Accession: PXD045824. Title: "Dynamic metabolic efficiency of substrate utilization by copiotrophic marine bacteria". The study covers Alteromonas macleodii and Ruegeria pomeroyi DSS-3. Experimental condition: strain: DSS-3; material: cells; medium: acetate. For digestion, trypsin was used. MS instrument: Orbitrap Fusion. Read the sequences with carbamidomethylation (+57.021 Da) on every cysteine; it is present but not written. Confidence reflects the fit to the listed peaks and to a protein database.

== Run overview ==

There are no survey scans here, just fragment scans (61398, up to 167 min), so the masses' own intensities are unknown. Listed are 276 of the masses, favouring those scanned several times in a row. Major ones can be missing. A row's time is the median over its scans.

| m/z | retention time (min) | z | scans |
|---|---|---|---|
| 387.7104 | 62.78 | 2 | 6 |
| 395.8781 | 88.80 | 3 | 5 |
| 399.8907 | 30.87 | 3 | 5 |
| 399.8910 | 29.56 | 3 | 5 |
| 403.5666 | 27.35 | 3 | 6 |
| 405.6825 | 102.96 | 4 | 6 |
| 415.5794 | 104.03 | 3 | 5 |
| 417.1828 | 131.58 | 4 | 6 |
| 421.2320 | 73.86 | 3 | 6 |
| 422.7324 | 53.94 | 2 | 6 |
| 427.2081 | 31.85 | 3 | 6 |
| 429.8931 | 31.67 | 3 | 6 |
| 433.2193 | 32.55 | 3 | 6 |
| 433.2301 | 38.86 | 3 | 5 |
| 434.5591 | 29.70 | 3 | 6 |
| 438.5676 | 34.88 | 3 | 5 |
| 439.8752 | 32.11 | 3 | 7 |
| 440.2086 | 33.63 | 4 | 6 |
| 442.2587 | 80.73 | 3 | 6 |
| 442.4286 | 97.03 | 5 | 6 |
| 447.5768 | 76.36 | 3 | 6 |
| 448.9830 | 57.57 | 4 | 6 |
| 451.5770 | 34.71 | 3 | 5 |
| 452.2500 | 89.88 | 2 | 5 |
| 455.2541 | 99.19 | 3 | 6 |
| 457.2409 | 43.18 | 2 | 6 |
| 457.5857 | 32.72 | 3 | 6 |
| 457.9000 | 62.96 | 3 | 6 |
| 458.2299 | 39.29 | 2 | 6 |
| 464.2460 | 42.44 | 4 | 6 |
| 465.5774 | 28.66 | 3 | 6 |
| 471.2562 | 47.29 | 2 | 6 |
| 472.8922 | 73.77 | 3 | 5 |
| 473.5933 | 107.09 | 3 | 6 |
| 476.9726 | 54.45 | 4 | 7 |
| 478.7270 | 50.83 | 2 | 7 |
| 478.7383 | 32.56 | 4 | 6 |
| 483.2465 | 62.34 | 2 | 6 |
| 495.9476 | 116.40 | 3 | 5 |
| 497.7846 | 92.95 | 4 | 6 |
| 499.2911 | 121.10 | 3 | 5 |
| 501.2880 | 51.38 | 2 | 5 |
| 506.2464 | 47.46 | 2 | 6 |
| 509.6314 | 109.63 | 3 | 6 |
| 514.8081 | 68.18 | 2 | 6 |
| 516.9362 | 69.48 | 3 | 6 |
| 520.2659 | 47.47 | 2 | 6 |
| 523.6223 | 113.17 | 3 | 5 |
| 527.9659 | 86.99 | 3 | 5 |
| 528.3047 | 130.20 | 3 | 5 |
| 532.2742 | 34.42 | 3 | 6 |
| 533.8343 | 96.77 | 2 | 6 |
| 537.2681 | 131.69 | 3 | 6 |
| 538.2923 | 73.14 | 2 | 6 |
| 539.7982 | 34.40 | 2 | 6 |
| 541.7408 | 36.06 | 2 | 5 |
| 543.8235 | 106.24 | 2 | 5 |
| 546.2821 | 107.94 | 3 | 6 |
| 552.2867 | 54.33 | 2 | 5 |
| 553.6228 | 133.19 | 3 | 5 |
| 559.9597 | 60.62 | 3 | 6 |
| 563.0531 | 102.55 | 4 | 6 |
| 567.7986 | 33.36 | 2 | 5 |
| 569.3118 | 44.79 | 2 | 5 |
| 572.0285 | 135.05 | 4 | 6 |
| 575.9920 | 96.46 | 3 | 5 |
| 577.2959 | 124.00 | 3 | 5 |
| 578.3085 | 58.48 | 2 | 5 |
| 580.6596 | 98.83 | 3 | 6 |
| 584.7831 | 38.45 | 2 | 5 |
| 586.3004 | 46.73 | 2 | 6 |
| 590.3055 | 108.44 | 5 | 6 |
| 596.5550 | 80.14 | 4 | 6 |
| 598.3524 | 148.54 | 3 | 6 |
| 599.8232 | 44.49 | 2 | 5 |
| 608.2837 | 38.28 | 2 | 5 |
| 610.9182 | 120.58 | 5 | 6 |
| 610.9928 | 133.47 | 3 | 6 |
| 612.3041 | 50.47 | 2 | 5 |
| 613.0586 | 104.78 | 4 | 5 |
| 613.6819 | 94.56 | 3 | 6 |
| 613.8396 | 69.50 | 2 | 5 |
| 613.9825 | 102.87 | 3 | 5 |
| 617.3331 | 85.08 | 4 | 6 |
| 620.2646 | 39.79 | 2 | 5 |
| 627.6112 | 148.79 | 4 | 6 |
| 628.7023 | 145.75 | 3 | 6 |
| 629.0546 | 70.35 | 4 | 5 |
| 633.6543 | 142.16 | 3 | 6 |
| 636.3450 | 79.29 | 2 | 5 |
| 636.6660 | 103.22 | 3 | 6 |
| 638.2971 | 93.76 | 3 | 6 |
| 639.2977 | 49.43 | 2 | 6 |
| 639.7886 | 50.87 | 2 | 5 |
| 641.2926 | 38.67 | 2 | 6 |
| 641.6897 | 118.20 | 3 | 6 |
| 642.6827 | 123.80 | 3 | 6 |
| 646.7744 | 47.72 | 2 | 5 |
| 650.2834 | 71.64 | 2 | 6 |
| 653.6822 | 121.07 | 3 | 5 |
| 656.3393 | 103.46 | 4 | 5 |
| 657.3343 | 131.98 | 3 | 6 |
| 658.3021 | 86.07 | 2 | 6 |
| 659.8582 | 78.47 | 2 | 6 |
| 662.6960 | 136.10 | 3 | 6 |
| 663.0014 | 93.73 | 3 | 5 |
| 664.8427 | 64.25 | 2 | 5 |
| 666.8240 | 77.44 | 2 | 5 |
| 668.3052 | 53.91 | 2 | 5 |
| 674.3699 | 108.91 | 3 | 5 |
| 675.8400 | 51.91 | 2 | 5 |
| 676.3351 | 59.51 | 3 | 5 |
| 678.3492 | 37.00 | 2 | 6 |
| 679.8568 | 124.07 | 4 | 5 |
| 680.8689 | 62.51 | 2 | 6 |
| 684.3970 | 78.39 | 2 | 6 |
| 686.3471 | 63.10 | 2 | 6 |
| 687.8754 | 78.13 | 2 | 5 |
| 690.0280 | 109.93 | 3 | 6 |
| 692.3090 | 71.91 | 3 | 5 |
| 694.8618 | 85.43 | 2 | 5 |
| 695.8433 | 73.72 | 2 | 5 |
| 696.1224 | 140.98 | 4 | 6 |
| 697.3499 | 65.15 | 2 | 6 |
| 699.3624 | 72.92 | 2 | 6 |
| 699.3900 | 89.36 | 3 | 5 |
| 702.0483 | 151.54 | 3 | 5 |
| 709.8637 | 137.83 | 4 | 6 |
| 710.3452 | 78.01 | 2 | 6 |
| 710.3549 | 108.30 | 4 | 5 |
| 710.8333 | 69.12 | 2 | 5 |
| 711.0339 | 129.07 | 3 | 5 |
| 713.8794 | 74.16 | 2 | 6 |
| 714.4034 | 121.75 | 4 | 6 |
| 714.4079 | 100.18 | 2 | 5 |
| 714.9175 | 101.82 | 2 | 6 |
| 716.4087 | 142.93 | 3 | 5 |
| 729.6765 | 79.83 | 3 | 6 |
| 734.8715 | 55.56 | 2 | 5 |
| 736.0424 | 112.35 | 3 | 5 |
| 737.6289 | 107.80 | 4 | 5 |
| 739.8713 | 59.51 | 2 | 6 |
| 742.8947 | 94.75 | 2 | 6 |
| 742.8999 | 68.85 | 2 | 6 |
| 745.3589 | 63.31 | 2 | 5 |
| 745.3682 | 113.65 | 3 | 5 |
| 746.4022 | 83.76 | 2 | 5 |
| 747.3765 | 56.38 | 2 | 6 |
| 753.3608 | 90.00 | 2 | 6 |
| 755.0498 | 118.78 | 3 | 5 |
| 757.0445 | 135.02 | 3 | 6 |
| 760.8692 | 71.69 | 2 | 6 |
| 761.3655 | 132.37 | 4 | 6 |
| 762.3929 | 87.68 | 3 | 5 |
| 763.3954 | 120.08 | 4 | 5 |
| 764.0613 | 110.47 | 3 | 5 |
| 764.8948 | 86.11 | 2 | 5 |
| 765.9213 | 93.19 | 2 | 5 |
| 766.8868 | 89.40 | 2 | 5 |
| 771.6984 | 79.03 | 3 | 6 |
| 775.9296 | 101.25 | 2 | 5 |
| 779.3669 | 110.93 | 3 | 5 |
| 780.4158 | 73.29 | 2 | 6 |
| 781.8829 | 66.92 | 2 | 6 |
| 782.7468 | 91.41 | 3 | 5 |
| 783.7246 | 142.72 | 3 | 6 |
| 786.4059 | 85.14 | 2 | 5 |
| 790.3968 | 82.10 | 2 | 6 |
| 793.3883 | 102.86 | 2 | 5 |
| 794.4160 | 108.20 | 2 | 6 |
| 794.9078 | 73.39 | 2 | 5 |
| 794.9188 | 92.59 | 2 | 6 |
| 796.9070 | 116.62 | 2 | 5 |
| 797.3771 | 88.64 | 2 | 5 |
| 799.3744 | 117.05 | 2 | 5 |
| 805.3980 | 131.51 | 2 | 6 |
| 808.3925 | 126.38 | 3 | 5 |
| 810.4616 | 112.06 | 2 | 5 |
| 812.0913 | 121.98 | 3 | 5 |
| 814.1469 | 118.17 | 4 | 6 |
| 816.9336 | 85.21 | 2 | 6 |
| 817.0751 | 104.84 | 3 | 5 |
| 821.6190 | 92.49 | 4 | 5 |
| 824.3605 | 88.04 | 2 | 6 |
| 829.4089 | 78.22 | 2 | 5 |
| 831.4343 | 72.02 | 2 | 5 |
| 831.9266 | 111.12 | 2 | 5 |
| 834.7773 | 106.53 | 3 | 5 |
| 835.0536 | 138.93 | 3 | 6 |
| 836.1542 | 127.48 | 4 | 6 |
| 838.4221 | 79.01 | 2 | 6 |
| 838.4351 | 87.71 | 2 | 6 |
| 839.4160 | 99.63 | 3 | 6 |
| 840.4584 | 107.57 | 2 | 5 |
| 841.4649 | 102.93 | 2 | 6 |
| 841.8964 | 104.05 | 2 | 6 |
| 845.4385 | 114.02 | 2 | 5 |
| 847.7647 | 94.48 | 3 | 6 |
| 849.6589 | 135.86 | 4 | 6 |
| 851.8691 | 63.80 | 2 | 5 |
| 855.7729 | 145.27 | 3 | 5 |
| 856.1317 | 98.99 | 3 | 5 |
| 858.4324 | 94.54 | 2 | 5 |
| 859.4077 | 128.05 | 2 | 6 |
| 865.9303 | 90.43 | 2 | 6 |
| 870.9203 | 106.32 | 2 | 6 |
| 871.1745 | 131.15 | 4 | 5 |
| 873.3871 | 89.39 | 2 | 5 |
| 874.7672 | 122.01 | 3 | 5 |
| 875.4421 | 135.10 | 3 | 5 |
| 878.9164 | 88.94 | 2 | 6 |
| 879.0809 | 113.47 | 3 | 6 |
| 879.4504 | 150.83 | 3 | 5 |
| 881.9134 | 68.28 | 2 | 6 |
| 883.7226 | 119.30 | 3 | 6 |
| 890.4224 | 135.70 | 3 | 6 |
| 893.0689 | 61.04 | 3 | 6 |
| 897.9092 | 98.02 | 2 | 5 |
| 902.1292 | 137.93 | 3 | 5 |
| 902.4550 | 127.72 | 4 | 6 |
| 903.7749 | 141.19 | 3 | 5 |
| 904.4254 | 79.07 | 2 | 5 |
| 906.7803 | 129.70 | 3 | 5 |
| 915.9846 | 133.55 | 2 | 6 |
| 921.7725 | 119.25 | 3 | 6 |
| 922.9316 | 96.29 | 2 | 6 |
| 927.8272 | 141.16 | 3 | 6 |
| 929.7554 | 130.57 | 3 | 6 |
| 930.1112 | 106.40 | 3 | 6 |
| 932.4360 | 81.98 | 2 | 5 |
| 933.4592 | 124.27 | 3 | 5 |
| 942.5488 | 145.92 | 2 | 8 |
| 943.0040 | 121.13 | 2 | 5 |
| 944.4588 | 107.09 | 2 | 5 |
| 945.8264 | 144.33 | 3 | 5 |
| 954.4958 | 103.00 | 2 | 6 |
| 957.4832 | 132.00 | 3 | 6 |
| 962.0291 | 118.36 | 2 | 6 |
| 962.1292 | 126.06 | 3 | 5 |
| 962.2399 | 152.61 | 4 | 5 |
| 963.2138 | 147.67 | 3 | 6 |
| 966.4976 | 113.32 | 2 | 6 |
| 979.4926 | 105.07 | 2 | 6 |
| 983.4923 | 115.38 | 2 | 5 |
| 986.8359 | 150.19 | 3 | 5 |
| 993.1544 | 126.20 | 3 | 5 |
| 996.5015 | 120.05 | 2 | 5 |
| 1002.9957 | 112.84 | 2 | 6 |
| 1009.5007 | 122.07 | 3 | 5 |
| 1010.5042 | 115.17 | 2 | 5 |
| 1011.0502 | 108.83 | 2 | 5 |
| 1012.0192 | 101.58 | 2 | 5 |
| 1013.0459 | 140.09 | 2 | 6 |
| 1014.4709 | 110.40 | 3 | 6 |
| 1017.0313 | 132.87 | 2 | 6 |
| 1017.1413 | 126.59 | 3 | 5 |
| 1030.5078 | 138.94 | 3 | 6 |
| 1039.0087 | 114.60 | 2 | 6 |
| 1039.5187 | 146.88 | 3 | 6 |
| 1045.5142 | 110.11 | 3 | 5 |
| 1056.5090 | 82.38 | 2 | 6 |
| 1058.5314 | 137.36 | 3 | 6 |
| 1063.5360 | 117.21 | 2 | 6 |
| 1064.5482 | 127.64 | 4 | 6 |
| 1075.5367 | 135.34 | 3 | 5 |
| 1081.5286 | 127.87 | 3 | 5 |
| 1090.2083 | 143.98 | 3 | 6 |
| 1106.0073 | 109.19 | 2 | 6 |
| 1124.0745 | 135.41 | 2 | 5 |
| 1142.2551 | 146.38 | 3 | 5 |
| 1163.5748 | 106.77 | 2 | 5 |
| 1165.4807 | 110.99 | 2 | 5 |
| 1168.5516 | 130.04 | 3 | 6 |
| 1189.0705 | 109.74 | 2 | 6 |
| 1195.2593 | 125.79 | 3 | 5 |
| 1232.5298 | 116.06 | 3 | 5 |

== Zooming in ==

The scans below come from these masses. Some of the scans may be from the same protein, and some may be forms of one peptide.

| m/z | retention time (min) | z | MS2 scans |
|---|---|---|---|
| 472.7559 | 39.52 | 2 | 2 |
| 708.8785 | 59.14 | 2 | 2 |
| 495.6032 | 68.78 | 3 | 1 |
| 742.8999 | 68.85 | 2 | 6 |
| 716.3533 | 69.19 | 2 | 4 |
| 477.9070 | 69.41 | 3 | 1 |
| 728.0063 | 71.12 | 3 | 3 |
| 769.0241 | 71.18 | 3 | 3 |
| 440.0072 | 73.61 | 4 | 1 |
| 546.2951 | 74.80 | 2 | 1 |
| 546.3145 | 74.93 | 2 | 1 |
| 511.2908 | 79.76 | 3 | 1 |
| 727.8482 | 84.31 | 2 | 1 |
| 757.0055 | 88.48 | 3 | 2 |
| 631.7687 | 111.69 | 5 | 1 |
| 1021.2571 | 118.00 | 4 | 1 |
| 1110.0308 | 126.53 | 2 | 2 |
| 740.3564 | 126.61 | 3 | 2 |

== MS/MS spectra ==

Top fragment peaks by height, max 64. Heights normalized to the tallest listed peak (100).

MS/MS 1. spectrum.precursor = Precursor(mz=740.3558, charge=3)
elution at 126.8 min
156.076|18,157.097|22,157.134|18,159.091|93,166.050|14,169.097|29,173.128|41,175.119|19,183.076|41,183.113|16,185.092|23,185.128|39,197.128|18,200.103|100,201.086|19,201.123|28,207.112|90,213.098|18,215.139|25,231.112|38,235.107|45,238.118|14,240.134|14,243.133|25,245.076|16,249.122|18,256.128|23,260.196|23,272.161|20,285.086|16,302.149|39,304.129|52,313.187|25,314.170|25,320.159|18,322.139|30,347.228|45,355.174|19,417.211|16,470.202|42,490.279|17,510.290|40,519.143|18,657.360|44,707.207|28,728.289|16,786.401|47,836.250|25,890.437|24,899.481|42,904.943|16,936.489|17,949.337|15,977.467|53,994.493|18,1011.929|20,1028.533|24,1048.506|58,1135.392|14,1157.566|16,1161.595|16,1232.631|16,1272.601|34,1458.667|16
Interpretation: AYSIASPAWDEELEFYSIK (very strong, 99%)
Ions assigned: [(159.091, "imm(W)"), (207.112, "a2"), (235.107, "b2"), (238.118, "internal ASP-18"), (256.128, "internal ASP"), (260.196, "y2"), (272.161, "internal SIA"), (304.129, "b3-18"), (322.139, "b3"), (347.228, "y3"), (355.174, "internal PAW"), (417.211, "b4-18"), (470.202, "internal PAWD"), (510.290, "y4"), (657.360, "y5"), (728.289, "internal PAWDEE"), (786.401, "y6"), (899.481, "y7"), (1028.533, "y8"), (1157.566, "y9"), (1272.601, "y10"), (1458.667, "y11")]

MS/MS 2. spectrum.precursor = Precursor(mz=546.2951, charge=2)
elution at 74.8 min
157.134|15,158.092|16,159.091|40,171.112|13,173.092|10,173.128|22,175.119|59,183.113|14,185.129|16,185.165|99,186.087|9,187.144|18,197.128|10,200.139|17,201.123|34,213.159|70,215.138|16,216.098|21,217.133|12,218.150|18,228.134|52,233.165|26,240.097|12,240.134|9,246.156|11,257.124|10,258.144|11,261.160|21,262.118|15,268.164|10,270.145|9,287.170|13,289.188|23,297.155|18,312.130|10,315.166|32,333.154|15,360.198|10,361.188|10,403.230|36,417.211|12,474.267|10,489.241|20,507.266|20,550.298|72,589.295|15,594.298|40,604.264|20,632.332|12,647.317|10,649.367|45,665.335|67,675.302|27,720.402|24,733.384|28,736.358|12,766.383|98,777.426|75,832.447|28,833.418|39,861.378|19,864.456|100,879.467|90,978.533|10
Interpretation: GGLSGAVFNAAK (very strong, 99%)
Ions assigned: [(200.139, "a3"), (201.123, "y2-17"), (216.098, "internal SGA"), (218.150, "y2"), (228.134, "b3"), (240.134, "internal GLS-18"), (257.124, "internal NAA"), (258.144, "internal GLS"), (287.170, "a4"), (289.188, "y3"), (297.155, "b4-18"), (315.166, "b4"), (333.154, "internal FNA"), (361.188, "internal VFN"), (403.230, "y4"), (550.298, "y5"), (649.367, "y6"), (720.402, "y7"), (777.426, "y8"), (864.456, "y9")]
Probable co-eluting peptide: IVITASGGAFR, 2+, precursor 546.31. Ions: y1 175.119, b2 213.159, y5 507.266, y6 594.298, y7 665.335, y8 766.383, y9 879.467, y10 978.533

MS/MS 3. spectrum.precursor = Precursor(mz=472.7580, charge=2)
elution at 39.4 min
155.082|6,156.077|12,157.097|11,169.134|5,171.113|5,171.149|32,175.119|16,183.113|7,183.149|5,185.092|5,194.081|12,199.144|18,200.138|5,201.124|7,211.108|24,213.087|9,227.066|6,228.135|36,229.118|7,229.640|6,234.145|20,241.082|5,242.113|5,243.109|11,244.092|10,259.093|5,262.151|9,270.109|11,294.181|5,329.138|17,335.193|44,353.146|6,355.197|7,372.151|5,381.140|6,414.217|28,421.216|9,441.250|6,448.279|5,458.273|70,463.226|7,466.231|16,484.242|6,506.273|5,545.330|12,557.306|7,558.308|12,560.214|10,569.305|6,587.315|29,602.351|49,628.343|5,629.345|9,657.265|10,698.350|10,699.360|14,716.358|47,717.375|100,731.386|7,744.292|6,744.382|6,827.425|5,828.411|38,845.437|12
Interpretation: VQDGPLTSK (strong, 90%)
Ions assigned: [(155.082, "internal GP"), (200.138, "a2"), (211.108, "b2-17"), (228.135, "b2"), (234.145, "y2"), (244.092, "internal QD"), (270.109, "internal DGP"), (335.193, "y3"), (414.217, "y8-18^2"), (448.279, "y4"), (545.330, "y5"), (602.351, "y6"), (717.375, "y7"), (827.425, "y8-18"), (828.411, "y8-17"), (845.437, "y8")]

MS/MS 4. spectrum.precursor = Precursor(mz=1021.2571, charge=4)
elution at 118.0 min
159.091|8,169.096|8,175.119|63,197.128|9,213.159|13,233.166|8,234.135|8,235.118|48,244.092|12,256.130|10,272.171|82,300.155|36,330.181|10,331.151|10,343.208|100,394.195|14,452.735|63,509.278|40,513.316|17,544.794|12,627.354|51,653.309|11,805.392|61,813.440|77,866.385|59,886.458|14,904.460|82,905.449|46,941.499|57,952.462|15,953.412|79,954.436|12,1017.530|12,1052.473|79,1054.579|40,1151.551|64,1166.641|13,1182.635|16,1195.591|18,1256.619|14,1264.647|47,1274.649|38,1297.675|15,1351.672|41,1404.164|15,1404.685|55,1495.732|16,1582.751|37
Interpretation: unidentified

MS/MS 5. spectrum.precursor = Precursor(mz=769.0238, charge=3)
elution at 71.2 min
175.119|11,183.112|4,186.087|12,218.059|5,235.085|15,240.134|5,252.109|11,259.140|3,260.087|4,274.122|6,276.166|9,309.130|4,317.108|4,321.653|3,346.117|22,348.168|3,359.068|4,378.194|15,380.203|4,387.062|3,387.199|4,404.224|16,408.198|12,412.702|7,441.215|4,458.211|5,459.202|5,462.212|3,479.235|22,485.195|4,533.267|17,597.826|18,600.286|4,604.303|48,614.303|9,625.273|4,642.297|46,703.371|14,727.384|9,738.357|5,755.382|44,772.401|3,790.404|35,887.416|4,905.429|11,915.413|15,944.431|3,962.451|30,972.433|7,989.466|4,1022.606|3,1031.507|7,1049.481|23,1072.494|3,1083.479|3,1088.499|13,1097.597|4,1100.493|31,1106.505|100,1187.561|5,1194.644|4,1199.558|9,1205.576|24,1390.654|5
Interpretation: HNGVAYLCGQVGSGDSVAEQTR (very strong, 99%)
Ions assigned: [(175.119, "y1"), (186.087, "internal GQ"), (218.059, "internal CG"), (235.085, "b2-17"), (252.109, "b2"), (259.140, "y2-17"), (260.087, "internal SGD"), (274.122, "internal LC"), (276.166, "y2"), (309.130, "b3"), (317.108, "internal GSGD"), (321.653, "b6^2"), (346.117, "internal CGQ"), (378.194, "b7^2"), (380.203, "a4"), (387.199, "y3-17"), (404.224, "y3"), (408.198, "b4"), (458.211, "b8^2"), (459.202, "internal LCGQ"), (462.212, "b5-17"), (479.235, "b5"), (533.267, "y4"), (600.286, "b11^2"), (604.303, "y5"), (614.303, "a6"), (625.273, "b6-17"), (642.297, "b6"), (703.371, "y6"), (727.384, "a7"), (738.357, "b7-17"), (755.382, "b7"), (790.404, "y7"), (887.416, "y8-18"), (905.429, "y8"), (915.413, "b8"), (962.451, "y9"), (972.433, "b9"), (1049.481, "y10"), (1072.494, "a10"), (1088.499, "y11-18"), (1100.493, "b10"), (1106.505, "y11"), (1187.561, "y12-18"), (1199.558, "b11"), (1205.576, "y12"), (1390.654, "y14")]

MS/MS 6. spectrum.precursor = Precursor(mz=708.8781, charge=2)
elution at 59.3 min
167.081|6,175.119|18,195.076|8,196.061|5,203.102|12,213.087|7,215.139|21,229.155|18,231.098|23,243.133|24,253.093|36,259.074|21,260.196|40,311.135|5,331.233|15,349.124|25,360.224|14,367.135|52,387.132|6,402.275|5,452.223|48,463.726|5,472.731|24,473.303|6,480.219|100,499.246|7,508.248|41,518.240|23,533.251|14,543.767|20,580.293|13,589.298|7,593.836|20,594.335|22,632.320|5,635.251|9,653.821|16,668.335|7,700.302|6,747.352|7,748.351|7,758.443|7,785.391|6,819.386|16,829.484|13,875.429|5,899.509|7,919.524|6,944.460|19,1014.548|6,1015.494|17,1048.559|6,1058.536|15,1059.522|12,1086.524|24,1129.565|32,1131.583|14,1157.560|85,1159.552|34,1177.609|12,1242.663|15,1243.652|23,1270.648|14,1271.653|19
Interpretation: TEMRPVTEAAAIK (very strong, 99%)
Ions assigned: [(203.102, "a2"), (213.087, "b2-18"), (231.098, "b2"), (260.196, "y2"), (331.233, "y3"), (402.275, "y4"), (463.726, "b8-18^2"), (472.731, "b8^2"), (473.303, "y5"), (499.246, "b9-18^2"), (508.248, "b9^2"), (518.240, "b4"), (543.767, "b10^2"), (593.836, "y11^2"), (594.335, "y11^2 iso1"), (899.509, "y9"), (944.460, "b8"), (1015.494, "b9"), (1058.536, "a10"), (1086.524, "b10"), (1129.565, "a11"), (1157.560, "b11"), (1270.648, "b12"), (1271.653, "b12 iso1")]

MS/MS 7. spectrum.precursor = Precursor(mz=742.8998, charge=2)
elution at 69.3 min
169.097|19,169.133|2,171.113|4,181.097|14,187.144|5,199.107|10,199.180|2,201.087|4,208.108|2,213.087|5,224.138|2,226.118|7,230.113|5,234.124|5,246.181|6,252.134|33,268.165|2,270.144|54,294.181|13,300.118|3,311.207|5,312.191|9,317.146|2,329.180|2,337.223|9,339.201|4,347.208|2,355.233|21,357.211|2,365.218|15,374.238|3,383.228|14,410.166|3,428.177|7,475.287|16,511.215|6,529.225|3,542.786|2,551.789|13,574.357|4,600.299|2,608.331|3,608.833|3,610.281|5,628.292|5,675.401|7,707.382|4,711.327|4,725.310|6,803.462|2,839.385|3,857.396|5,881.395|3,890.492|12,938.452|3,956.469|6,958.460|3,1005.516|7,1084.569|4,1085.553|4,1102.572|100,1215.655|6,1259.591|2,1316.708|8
Interpretation: APTLPDSQTVTQVK (very strong, 99%)
Ions assigned: [(169.097, "b2"), (171.113, "internal PT-28"), (181.097, "internal PT-18"), (199.107, "internal PT"), (213.087, "internal PD"), (230.113, "internal QT"), (246.181, "y2"), (252.134, "b3-18"), (270.144, "b3"), (294.181, "internal PTL-18"), (300.118, "internal PDS"), (312.191, "internal PTL"), (317.146, "internal SQT"), (329.180, "internal QTV"), (355.233, "a4"), (357.211, "y3-17"), (365.218, "b4-18"), (374.238, "y3"), (383.228, "b4"), (428.177, "internal PDSQ"), (475.287, "y4"), (529.225, "internal PDSQT"), (542.786, "y10-18^2"), (551.789, "y10^2"), (574.357, "y5"), (608.331, "y11^2"), (608.833, "y11^2 iso1"), (628.292, "internal PDSQTV"), (675.401, "y6"), (707.382, "y13^2"), (803.462, "y7"), (890.492, "y8"), (1005.516, "y9"), (1084.569, "y10-18"), (1085.553, "y10-17"), (1102.572, "y10"), (1215.655, "y11"), (1316.708, "y12")]

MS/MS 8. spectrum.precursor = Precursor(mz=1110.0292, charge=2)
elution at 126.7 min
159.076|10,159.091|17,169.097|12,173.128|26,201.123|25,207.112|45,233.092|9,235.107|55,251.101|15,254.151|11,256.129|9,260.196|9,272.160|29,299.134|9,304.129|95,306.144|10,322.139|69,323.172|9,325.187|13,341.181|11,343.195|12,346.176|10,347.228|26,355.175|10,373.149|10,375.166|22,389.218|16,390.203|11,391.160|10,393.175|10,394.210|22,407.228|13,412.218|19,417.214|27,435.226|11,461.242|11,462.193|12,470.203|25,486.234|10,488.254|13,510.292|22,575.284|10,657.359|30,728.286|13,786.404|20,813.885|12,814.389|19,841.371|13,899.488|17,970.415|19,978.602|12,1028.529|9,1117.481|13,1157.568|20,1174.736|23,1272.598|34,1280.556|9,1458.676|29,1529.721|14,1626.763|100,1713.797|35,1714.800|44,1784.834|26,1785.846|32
The same neutral mass as scan 1, at another charge and at about the same time. The peaks in common include scan 1's y4, y5, y6, y7, y8, y9, y10 and y11.
Interpretation: AYSIASPAWDEELEFYSIK (very strong, 99%)
Ions assigned: [(159.076, "internal AS"), (159.091, "imm(W)"), (169.097, "internal PA"), (173.128, "internal SI-28"), (201.123, "internal SI"), (207.112, "a2"), (233.092, "internal YS-18"), (235.107, "b2"), (251.101, "internal YS"), (254.151, "internal SIA-18"), (256.129, "internal ASP"), (260.196, "y2"), (272.160, "internal SIA"), (304.129, "b3-18"), (322.139, "b3"), (347.228, "y3"), (355.175, "internal PAW"), (373.149, "internal AWD"), (390.203, "internal LEF"), (407.228, "a4"), (417.214, "b4-18"), (435.226, "b4"), (470.203, "internal PAWD"), (488.254, "b5-18"), (510.292, "y4"), (575.284, "b6-18"), (657.359, "y5"), (728.286, "internal PAWDEE"), (786.404, "y6"), (813.885, "y13^2"), (814.389, "y13^2 iso1"), (899.488, "y7"), (1028.529, "y8"), (1157.568, "y9"), (1272.598, "y10"), (1458.676, "y11"), (1529.721, "y12"), (1626.763, "y13"), (1713.797, "y14"), (1714.800, "y14 iso1"), (1784.834, "y15"), (1785.846, "y15 iso1")]

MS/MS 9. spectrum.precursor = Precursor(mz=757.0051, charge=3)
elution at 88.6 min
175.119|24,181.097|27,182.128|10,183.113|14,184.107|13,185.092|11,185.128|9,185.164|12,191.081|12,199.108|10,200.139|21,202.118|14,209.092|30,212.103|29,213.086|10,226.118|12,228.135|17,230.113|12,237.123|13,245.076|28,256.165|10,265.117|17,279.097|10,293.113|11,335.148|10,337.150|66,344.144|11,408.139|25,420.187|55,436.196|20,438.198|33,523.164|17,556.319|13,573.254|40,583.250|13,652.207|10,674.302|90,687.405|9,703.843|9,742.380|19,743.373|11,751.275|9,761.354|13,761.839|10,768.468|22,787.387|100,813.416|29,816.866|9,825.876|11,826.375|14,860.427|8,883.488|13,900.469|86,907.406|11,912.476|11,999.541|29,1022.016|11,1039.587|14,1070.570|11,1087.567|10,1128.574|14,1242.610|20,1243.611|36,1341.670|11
Interpretation: EPQTYEDYDEVIITHTCR (very strong, 99%)
Ions assigned: [(175.119, "y1"), (199.108, "a2"), (202.118, "internal QT-28"), (209.092, "b2-18"), (212.103, "internal QT-18"), (226.118, "internal PQ"), (230.113, "internal QT"), (237.123, "internal TY-28"), (245.076, "internal ED"), (265.117, "internal TY"), (279.097, "internal DY"), (293.113, "internal YE"), (335.148, "y2"), (337.150, "b3-18"), (344.144, "internal DEV"), (408.139, "internal YED"), (436.196, "y3"), (438.198, "b4-18"), (523.164, "internal EDYD"), (573.254, "y4"), (674.302, "y5"), (703.843, "y11^2"), (761.354, "y12^2"), (787.387, "y6"), (816.866, "y13-18^2"), (825.876, "y13^2"), (826.375, "y13^2 iso1"), (900.469, "y7"), (907.406, "y14^2"), (999.541, "y8"), (1128.574, "y9"), (1243.611, "y10")]
Probable co-eluting peptide: QVLTFTTHVGDSAVAGEGNPIR, 3+, precursor 757.06. Ions: b2 228.135, y5 556.319, y7 742.380, y8 813.416, y13 1242.610, y14 1341.670

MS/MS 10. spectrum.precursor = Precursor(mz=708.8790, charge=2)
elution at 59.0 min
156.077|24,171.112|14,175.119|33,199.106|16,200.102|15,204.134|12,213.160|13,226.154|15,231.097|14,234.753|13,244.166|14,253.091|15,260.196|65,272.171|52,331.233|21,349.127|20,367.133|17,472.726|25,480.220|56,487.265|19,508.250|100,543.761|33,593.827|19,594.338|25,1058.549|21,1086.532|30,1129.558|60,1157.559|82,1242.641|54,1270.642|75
Same precursor as scan 6 and at about the same time. Recurring here: that scan's b9^2, b10, b10^2, b11, b12, y2, y3 and y11^2.
Interpretation: TEMRPVTEAAAIK (very strong, 99%)
Ions assigned: [(231.097, "b2"), (260.196, "y2"), (331.233, "y3"), (472.726, "b8^2"), (508.250, "b9^2"), (543.761, "b10^2"), (593.827, "y11^2"), (1086.532, "b10"), (1129.558, "a11"), (1157.559, "b11"), (1242.641, "a12"), (1270.642, "b12")]

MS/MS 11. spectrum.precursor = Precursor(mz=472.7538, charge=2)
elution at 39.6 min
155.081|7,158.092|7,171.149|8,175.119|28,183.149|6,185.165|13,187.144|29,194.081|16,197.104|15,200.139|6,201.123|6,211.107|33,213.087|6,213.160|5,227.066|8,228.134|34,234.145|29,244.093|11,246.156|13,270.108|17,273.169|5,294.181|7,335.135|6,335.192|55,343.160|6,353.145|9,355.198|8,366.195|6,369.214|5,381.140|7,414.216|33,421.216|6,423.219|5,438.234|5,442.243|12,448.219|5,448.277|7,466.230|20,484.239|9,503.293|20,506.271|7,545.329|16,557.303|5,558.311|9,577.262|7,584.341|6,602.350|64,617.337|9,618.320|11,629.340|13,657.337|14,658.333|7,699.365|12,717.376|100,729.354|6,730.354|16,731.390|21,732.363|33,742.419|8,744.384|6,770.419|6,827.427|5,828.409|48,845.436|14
Same precursor as scan 3 and at about the same time. Recurring here: that scan's b2, y2, y3, y4, y5, y6, y7 and y8.
Interpretation: VQDGPLTSK (very strong, 99%)
Ions assigned: [(155.081, "internal GP"), (200.139, "a2"), (211.107, "b2-17"), (228.134, "b2"), (234.145, "y2"), (244.093, "internal QD"), (270.108, "internal DGP"), (273.169, "y5^2"), (335.192, "y3"), (343.160, "b3"), (369.214, "internal GPLT"), (414.216, "y8-18^2"), (423.219, "y8^2"), (448.277, "y4"), (545.329, "y5"), (584.341, "y6-18"), (602.350, "y6"), (699.365, "y7-18"), (717.376, "y7"), (827.427, "y8-18"), (828.409, "y8-17"), (845.436, "y8")]

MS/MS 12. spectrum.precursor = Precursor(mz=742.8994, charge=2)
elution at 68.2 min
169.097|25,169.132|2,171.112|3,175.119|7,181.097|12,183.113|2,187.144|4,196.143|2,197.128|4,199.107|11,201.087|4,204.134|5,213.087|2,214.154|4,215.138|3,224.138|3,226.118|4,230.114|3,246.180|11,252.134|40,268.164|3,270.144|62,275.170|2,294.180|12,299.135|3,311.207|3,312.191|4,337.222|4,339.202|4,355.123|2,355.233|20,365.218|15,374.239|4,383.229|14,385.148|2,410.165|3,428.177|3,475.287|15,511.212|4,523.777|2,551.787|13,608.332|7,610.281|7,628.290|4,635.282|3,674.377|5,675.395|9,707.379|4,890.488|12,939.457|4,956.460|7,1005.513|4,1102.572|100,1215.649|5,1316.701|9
The same precursor as scan 7. Recurring here: scan 7's y8, y9, y10, y10^2, y11, y11^2, y12 and y13^2.
Interpretation: APTLPDSQTVTQVK (very strong, 99%)
Ions assigned: [(169.097, "b2"), (171.112, "internal PT-28"), (181.097, "internal PT-18"), (187.144, "internal TL-28"), (197.128, "internal TL-18"), (199.107, "internal PT"), (213.087, "internal PD"), (215.138, "internal TL"), (230.114, "internal QT"), (246.180, "y2"), (252.134, "b3-18"), (270.144, "b3"), (294.180, "internal PTL-18"), (312.191, "internal PTL"), (355.233, "a4"), (365.218, "b4-18"), (374.239, "y3"), (383.229, "b4"), (428.177, "internal PDSQ"), (475.287, "y4"), (551.787, "y10^2"), (608.332, "y11^2"), (628.290, "internal PDSQTV"), (675.395, "y6"), (707.379, "y13^2"), (890.488, "y8"), (1005.513, "y9"), (1102.572, "y10"), (1215.649, "y11"), (1316.701, "y12")]

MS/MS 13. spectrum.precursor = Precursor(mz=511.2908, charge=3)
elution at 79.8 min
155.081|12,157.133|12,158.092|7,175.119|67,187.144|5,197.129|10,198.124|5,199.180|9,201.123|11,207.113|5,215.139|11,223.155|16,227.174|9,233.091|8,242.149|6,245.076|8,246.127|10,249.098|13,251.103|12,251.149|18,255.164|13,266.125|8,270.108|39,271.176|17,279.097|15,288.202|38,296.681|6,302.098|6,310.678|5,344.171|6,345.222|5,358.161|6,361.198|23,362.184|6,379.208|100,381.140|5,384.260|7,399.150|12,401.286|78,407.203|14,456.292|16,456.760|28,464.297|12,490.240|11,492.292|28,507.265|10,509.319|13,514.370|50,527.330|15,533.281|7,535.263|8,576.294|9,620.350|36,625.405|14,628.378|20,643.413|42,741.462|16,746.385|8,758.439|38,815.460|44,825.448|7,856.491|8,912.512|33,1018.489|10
Interpretation: LQHIQPGDEIILR (very strong, 99%)
Ions assigned: [(155.081, "internal PG"), (158.092, "y1-17"), (175.119, "y1"), (199.180, "internal II-28"), (223.155, "internal HI-28"), (227.174, "internal II"), (242.149, "b2"), (245.076, "internal DE"), (251.149, "internal HI"), (266.125, "internal QH"), (270.108, "internal PGD"), (271.176, "y2-17"), (288.202, "y2"), (302.098, "internal GDE"), (310.678, "b5^2"), (358.161, "internal DEI"), (361.198, "b3-18"), (362.184, "b3-17"), (379.208, "b3"), (384.260, "y3-17"), (399.150, "internal PGDE"), (401.286, "y3"), (456.760, "y8^2"), (464.297, "a4"), (492.292, "b4"), (507.265, "internal QHIQ"), (514.370, "y4"), (620.350, "b5"), (625.405, "y5-18"), (643.413, "y5"), (758.439, "y6"), (815.460, "y7"), (912.512, "y8"), (1018.489, "b9")]

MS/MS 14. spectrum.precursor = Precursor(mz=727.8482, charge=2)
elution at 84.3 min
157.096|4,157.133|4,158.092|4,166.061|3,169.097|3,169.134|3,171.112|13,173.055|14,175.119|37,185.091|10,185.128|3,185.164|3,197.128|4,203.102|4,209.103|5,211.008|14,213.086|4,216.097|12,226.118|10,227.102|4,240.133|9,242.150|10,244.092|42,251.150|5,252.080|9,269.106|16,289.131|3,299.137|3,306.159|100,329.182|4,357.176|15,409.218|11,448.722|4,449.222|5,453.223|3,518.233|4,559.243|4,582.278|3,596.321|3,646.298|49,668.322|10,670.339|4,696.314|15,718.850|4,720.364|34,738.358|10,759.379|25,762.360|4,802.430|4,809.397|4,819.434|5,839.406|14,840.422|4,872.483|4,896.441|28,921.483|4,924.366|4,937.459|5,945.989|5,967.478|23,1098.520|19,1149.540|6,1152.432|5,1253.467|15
Interpretation: DGALMAHLGAPDMR (very strong, 99%)
Ions assigned: [(157.133, "internal AL-28"), (158.092, "y1-17"), (169.097, "internal AP"), (171.112, "internal LG"), (173.055, "b2"), (175.119, "y1"), (185.091, "internal PD-28"), (185.128, "internal AL"), (209.103, "internal AH"), (213.086, "internal PD"), (216.097, "a3"), (226.118, "internal GAP"), (242.150, "internal GAL"), (244.092, "b3"), (251.150, "internal HL"), (289.131, "y2-17"), (306.159, "y2"), (329.182, "a4"), (357.176, "b4"), (448.722, "y8^2"), (518.233, "y4"), (646.298, "y6"), (668.322, "a7"), (670.339, "y13^2"), (696.314, "b7"), (718.850, "prec-18^2"), (759.379, "y7"), (809.397, "b8"), (896.441, "y8"), (937.459, "b10"), (967.478, "y9"), (1098.520, "y10"), (1149.540, "b12")]

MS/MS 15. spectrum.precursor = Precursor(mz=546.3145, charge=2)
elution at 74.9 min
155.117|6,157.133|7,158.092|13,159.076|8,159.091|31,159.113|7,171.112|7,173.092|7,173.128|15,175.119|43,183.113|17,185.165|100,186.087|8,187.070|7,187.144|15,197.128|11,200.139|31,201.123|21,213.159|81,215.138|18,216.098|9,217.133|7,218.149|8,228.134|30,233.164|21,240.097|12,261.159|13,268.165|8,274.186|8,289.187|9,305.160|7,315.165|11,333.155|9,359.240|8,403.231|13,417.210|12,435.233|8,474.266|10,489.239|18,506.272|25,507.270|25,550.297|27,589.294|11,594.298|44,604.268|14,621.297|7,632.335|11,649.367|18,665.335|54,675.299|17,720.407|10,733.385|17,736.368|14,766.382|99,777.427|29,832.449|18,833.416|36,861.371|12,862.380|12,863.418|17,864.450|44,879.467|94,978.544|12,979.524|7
Interpretation: IVITASGGAFR (very strong, 99%)
Ions assigned: [(158.092, "y1-17"), (159.076, "internal AS"), (173.092, "internal TA"), (175.119, "y1"), (185.165, "a2"), (186.087, "internal GGA"), (187.144, "internal IT-28"), (197.128, "internal IT-18"), (213.159, "b2"), (215.138, "internal IT"), (216.098, "internal ASG"), (305.160, "y2-17"), (333.155, "internal GGAF"), (507.270, "y5"), (594.298, "y6"), (665.335, "y7"), (766.382, "y8"), (879.467, "y9")]
Probable co-eluting peptide: GGLSGAVFNAAK, 2+, precursor 546.30. Ions: y2 218.149, b3 228.134, y3 289.187, b4 315.165, y4 403.231, y5 550.297, y6 649.367, y7 720.407, y8 777.427, y9 864.450

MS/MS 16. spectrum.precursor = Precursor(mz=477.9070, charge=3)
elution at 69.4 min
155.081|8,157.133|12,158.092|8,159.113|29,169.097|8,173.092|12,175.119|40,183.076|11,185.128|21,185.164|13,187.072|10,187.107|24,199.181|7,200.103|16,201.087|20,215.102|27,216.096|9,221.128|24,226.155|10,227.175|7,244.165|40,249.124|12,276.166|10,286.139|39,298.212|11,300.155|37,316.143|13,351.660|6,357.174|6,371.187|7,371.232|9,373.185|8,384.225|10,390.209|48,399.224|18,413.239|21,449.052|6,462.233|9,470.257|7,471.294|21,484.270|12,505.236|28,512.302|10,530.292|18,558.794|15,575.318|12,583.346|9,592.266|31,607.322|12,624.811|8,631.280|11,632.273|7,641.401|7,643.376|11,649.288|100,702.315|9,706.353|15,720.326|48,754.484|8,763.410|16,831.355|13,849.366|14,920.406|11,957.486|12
Interpretation: VDALLAEAGSDNTR (very strong, 99%)
Ions assigned: [(157.133, "internal AL-28"), (158.092, "y1-17"), (173.092, "internal AE-28"), (175.119, "y1"), (183.076, "internal AE-18"), (185.128, "internal AL"), (187.072, "internal DA"), (187.107, "a2"), (199.181, "internal LL-28"), (201.087, "internal AE"), (215.102, "b2"), (216.096, "internal NT"), (227.175, "internal LL"), (276.166, "y2"), (286.139, "b3"), (298.212, "internal ALL"), (300.155, "internal DAL"), (316.143, "y6-18^2"), (351.660, "y7-18^2"), (373.185, "y3-17"), (390.209, "y3"), (399.224, "b4"), (413.239, "internal DALL"), (505.236, "y4"), (512.302, "b5"), (583.346, "b6"), (592.266, "y5"), (631.280, "y6-18"), (649.288, "y6"), (702.315, "y7-18"), (720.326, "y7"), (831.355, "y8-18"), (849.366, "y8"), (920.406, "y9")]

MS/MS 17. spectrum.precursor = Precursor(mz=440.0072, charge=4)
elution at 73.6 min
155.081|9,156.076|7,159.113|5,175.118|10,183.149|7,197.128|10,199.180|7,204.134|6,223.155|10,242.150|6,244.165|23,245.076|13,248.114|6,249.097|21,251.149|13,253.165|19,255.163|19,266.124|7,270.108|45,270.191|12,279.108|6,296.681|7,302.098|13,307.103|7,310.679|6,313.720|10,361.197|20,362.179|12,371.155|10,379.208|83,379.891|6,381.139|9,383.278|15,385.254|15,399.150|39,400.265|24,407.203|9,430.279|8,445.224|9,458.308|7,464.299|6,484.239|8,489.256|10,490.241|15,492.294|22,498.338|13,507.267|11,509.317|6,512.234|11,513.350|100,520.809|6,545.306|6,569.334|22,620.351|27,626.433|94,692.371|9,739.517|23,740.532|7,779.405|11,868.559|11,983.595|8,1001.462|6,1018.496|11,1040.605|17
Relative to scan 13, this peptide measures about 225.15 Da heavier. Recurring here: scan 13's b2, b3, b4, b5, b5^2 and b9. Shifted by that mass: scan 13's y1 to 400.265 (y3 here), y2 to 513.350 (y4 here), y3 to 626.433 (y5 here), y4 to 739.517 (y6 here), y5 to 868.559 (y7 here).
Interpretation: LQHIQPGDEIILRPK (very strong, 99%)
Ions assigned: [(155.081, "internal PG"), (223.155, "internal HI-28"), (242.150, "b2"), (244.165, "y2"), (245.076, "internal DE"), (251.149, "internal HI"), (266.124, "internal QH"), (270.108, "internal PGD"), (270.191, "internal LR"), (302.098, "internal GDE"), (310.679, "b5^2"), (313.720, "y5^2"), (361.197, "b3-18"), (362.179, "b3-17"), (379.208, "b3"), (379.891, "y10^3"), (383.278, "internal ILR"), (399.150, "internal PGDE"), (400.265, "y3"), (445.224, "b8^2"), (464.299, "a4"), (492.294, "b4"), (507.267, "internal QHIQ"), (512.234, "internal PGDEI"), (513.350, "y4"), (520.809, "y9^2"), (569.334, "y10^2"), (620.351, "b5"), (626.433, "y5"), (739.517, "y6"), (868.559, "y7"), (983.595, "y8"), (1001.462, "b9-17"), (1018.496, "b9"), (1040.605, "y9")]

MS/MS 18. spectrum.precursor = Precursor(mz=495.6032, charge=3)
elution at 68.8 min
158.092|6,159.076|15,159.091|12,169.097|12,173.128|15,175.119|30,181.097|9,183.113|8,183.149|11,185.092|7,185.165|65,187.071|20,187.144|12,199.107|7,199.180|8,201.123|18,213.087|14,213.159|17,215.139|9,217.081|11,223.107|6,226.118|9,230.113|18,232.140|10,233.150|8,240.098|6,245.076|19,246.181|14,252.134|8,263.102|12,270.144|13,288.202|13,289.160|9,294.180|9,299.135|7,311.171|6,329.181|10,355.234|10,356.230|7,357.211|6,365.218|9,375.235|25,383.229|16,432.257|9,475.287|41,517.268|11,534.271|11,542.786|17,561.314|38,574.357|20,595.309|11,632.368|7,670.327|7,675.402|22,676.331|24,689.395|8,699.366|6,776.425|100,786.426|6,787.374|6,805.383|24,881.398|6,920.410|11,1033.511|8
The same neutral mass as scan 7, in a different charge state and at about the same time. Recurring here: scan 7's b2, b3, b4, y2, y4, y5 and y6.
Interpretation: APTLPDSQTVTQVK (very strong, 99%)
Ions assigned: [(169.097, "b2"), (246.181, "y2"), (252.134, "b3-18"), (270.144, "b3"), (311.171, "internal QTV-18"), (329.181, "internal QTV"), (355.234, "a4"), (356.230, "y3-18"), (357.211, "y3-17"), (365.218, "b4-18"), (383.229, "b4"), (475.287, "y4"), (542.786, "y10-18^2"), (574.357, "y5"), (595.309, "b6"), (675.402, "y6")]
Probable co-eluting peptide: VISGSILSGR, 2+, precursor 494.79. Ions: y1 175.119, b2 213.159, y2 232.140, y4 432.257, y6 632.368, y7 689.395, y8 776.425

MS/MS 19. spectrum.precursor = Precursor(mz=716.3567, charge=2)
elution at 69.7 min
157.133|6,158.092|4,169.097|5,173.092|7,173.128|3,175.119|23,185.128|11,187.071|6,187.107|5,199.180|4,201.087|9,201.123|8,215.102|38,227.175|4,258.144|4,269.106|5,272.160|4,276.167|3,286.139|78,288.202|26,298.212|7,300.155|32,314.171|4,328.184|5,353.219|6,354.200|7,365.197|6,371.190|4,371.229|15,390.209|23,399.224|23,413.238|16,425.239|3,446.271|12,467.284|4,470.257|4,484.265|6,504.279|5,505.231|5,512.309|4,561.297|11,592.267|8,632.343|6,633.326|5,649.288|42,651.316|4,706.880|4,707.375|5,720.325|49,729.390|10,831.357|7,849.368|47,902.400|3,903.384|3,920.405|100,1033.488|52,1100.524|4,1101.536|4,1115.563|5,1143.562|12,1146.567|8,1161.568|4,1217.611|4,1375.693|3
Same neutral mass as scan 16, at another charge and at about the same time. Shared peaks include that scan's y2, y3, y4, y5, y6, y7, y8 and y9.
Interpretation: VDALLAEAGSDNTR (very strong, 99%)
Ions assigned: [(157.133, "internal AL-28"), (158.092, "y1-17"), (173.092, "internal AE-28"), (175.119, "y1"), (185.128, "internal AL"), (187.071, "internal DA"), (187.107, "a2"), (199.180, "internal LL-28"), (201.087, "internal AE"), (215.102, "b2"), (227.175, "internal LL"), (258.144, "a3"), (276.167, "y2"), (286.139, "b3"), (298.212, "internal ALL"), (300.155, "internal DAL"), (314.171, "internal LAE"), (371.229, "a4"), (390.209, "y3"), (399.224, "b4"), (413.238, "internal DALL"), (505.231, "y4"), (512.309, "b5"), (592.267, "y5"), (649.288, "y6"), (720.325, "y7"), (831.357, "y8-18"), (849.368, "y8"), (902.400, "y9-18"), (903.384, "y9-17"), (920.405, "y9"), (1033.488, "y10"), (1146.567, "y11"), (1217.611, "y12")]

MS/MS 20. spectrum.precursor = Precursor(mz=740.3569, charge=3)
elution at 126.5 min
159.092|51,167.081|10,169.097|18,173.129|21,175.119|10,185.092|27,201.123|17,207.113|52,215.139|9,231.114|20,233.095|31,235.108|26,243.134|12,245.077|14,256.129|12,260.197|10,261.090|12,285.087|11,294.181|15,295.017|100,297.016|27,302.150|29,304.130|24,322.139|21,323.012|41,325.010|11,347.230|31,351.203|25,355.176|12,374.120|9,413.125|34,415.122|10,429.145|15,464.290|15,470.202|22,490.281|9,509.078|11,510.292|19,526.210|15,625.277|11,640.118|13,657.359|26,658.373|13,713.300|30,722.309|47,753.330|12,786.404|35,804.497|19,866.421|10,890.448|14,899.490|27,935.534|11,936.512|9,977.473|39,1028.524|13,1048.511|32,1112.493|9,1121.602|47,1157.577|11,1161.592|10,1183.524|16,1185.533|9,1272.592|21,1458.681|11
The same precursor as scan 1 and at about the same time. Recurring here: scan 1's y4, y5, y6, y7, y8, y9, y10 and y11.
Interpretation: AYSIASPAWDEELEFYSIK (very strong, 99%)
Ions assigned: [(159.092, "imm(W)"), (207.113, "a2"), (235.108, "b2"), (256.129, "internal ASP"), (260.197, "y2"), (304.130, "b3-18"), (322.139, "b3"), (347.230, "y3"), (355.176, "internal PAW"), (374.120, "internal DEE"), (470.202, "internal PAWD"), (510.292, "y4"), (657.359, "y5"), (786.404, "y6"), (899.490, "y7"), (1028.524, "y8"), (1157.577, "y9"), (1272.592, "y10"), (1458.681, "y11")]

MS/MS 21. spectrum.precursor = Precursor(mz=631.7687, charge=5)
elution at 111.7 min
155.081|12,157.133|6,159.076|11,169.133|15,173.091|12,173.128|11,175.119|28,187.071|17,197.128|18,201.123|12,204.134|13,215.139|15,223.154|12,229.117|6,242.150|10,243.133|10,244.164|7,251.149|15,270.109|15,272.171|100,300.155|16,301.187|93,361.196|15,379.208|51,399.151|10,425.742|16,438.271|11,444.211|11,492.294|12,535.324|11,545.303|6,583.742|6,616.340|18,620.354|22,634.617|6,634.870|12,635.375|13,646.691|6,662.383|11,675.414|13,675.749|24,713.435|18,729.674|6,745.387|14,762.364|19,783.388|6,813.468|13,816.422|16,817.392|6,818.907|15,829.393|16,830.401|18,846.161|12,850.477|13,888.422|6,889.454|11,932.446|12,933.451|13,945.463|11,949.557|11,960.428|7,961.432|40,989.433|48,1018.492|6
Compared with scan 17, this peptide measures about 1397.81 Da heavier. Recurring here: that scan's b2, b3, b4, b5 and b9.
Interpretation: LQHIQPGDEIILRPKPVGTLVHDALLPGK (strong, 90%)
Ions assigned: [(204.134, "y2"), (242.150, "b2"), (270.109, "internal PGD"), (300.155, "internal DAL"), (301.187, "y3"), (361.196, "b3-18"), (379.208, "b3"), (399.151, "internal PGDE"), (425.742, "y8^2"), (492.294, "b4"), (620.354, "b5"), (675.414, "y19^3"), (675.749, "y19^3 iso1"), (813.468, "y23^3"), (850.477, "y8"), (889.454, "b8"), (949.557, "y9"), (1018.492, "b9")]

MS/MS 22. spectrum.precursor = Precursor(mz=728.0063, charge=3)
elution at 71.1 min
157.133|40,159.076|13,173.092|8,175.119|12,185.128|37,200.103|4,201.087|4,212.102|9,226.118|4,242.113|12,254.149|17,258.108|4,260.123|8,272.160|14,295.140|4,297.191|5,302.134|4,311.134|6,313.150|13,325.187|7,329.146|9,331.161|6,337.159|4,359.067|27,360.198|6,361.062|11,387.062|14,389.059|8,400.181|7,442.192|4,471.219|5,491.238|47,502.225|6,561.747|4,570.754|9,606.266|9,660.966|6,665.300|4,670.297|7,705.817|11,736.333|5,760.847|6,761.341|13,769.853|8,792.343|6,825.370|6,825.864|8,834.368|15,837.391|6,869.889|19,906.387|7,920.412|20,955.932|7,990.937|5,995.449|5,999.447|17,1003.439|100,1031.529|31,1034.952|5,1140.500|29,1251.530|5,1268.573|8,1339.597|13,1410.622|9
Interpretation: LASATAEQAAQHPNWDMGQR (very strong, 99%)
Ions assigned: [(157.133, "a2"), (159.076, "internal AS"), (173.092, "internal AT"), (175.119, "y1"), (185.128, "b2"), (200.103, "internal QA"), (201.087, "internal AE"), (212.102, "internal PN"), (242.113, "internal SAT-18"), (254.149, "b3-18"), (258.108, "internal EQ"), (260.123, "internal SAT"), (272.160, "b3"), (302.134, "internal TAE"), (311.134, "internal AEQ-18"), (325.187, "b4-18"), (329.146, "internal AEQ"), (331.161, "internal ASAT"), (337.159, "internal AQH"), (360.198, "y3"), (400.181, "internal AEQA"), (491.238, "y4"), (502.225, "y8^2"), (561.747, "y9-18^2"), (570.754, "y9^2"), (606.266, "y5"), (670.297, "y11^2"), (705.817, "y12^2"), (760.847, "y13-18^2"), (761.341, "y13-17^2"), (769.853, "y13^2"), (792.343, "y6"), (825.370, "y14-18^2"), (825.864, "y14-17^2"), (834.368, "y14^2"), (837.391, "b16-18^2"), (869.889, "y15^2"), (906.387, "y7"), (920.412, "y16^2"), (955.932, "y17^2"), (990.937, "y18-17^2"), (995.449, "b19-18^2"), (999.447, "y18^2"), (1003.439, "y8"), (1140.500, "y9"), (1251.530, "y10-17"), (1339.597, "y11"), (1410.622, "y12")]

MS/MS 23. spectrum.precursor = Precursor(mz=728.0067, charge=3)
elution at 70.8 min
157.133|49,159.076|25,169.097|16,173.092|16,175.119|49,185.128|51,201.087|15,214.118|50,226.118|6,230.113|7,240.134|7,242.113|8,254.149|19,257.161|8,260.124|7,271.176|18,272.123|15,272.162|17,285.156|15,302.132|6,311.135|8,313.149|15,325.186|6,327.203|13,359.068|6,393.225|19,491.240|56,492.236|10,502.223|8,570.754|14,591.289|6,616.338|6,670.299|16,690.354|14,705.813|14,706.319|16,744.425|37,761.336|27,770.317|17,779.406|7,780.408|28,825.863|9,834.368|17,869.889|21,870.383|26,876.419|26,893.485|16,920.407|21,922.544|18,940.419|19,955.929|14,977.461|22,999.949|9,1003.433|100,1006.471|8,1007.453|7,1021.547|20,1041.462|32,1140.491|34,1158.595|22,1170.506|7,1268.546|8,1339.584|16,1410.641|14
Same precursor as scan 22 and at about the same time. Shared peaks include that scan's y11, y11^2, y12, y12^2, y14^2, y15^2, y16^2 and y17^2.
Interpretation: LASATAEQAAQHPNWDMGQR (very strong, 99%)
Ions assigned: [(157.133, "a2"), (159.076, "internal AS"), (173.092, "internal AT"), (175.119, "y1"), (185.128, "b2"), (201.087, "internal AE"), (230.113, "internal ASA"), (242.113, "internal SAT-18"), (254.149, "b3-18"), (260.124, "internal SAT"), (272.162, "b3"), (302.132, "internal TAE"), (325.186, "b4-18"), (491.240, "y4"), (502.223, "y8^2"), (570.754, "y9^2"), (670.299, "y11^2"), (705.813, "y12^2"), (706.319, "y12^2 iso1"), (761.336, "y13-17^2"), (825.863, "y14-17^2"), (834.368, "y14^2"), (869.889, "y15^2"), (920.407, "y16^2"), (940.419, "b18^2"), (955.929, "y17^2"), (1003.433, "y8"), (1140.491, "y9"), (1268.546, "y10"), (1339.584, "y11"), (1410.641, "y12")]

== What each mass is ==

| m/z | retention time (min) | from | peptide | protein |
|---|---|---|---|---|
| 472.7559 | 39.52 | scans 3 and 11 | VQDGPLTSK | ferredoxin--NADP(+) reductase (Q5LQ59) |
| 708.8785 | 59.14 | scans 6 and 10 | TEMRPVTEAAAIK | ferredoxin--NADP(+) reductase (Q5LQ59) |
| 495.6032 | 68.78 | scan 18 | APTLPDSQTVTQVK | ferredoxin--NADP(+) reductase (Q5LQ59) |
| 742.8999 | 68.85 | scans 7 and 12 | APTLPDSQTVTQVK | ferredoxin--NADP(+) reductase (Q5LQ59) |
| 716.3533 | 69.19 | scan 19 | VDALLAEAGSDNTR | Endoribonuclease L-PSP family protein (Q5LP99) |
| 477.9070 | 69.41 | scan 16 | VDALLAEAGSDNTR | Endoribonuclease L-PSP family protein (Q5LP99) |
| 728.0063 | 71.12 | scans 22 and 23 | LASATAEQAAQHPNWDMGQR | dxr |
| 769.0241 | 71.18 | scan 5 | HNGVAYLCGQVGSGDSVAEQTR | Endoribonuclease L-PSP family protein (Q5LP99) |
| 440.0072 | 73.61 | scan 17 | LQHIQPGDEIILRPK | ferredoxin--NADP(+) reductase (Q5LQ59) |
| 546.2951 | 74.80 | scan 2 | GGLSGAVFNAAK | dxr |
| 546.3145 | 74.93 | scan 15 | IVITASGGAFR | dxr |
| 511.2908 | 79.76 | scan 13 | LQHIQPGDEIILR | ferredoxin--NADP(+) reductase (Q5LQ59) |
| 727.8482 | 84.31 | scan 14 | DGALMAHLGAPDMR | dxr |
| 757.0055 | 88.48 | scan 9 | EPQTYEDYDEVIITHTCR | ferredoxin--NADP(+) reductase (Q5LQ59) |
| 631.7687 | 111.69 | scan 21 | LQHIQPGDEIILRPKPVGTLVHDALLPGK | ferredoxin--NADP(+) reductase (Q5LQ59) |
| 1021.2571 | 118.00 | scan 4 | unassigned | - |
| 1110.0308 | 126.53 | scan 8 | AYSIASPAWDEELEFYSIK | ferredoxin--NADP(+) reductase (Q5LQ59) |
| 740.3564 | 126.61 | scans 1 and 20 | AYSIASPAWDEELEFYSIK | ferredoxin--NADP(+) reductase (Q5LQ59) |

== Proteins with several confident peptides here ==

- Scans 1, 3, 6, 7, 8, 9, 10, 11, 12, 13, 17, 18, 20 and 21: 8 peptides of ferredoxin--NADP(+) reductase (SPO2637, Q5LQ59). These scans cover residues 2-28, 68-124 and 144-161 of its 277 residues.
- Scans 2, 14, 15, 22 and 23: 4 peptides of 1-deoxy-D-xylulose 5-phosphate reductoisomerase (dxr, Q5LSU9). These scans cover residues 173-183, 190-209, 256-269 and 320-331 of its 395 residues.
- Scans 5, 16 and 19: 2 peptides of Endoribonuclease L-PSP family protein (SPO2949, Q5LP99). These scans cover residues 18-39 and 45-58 of its 114 residues.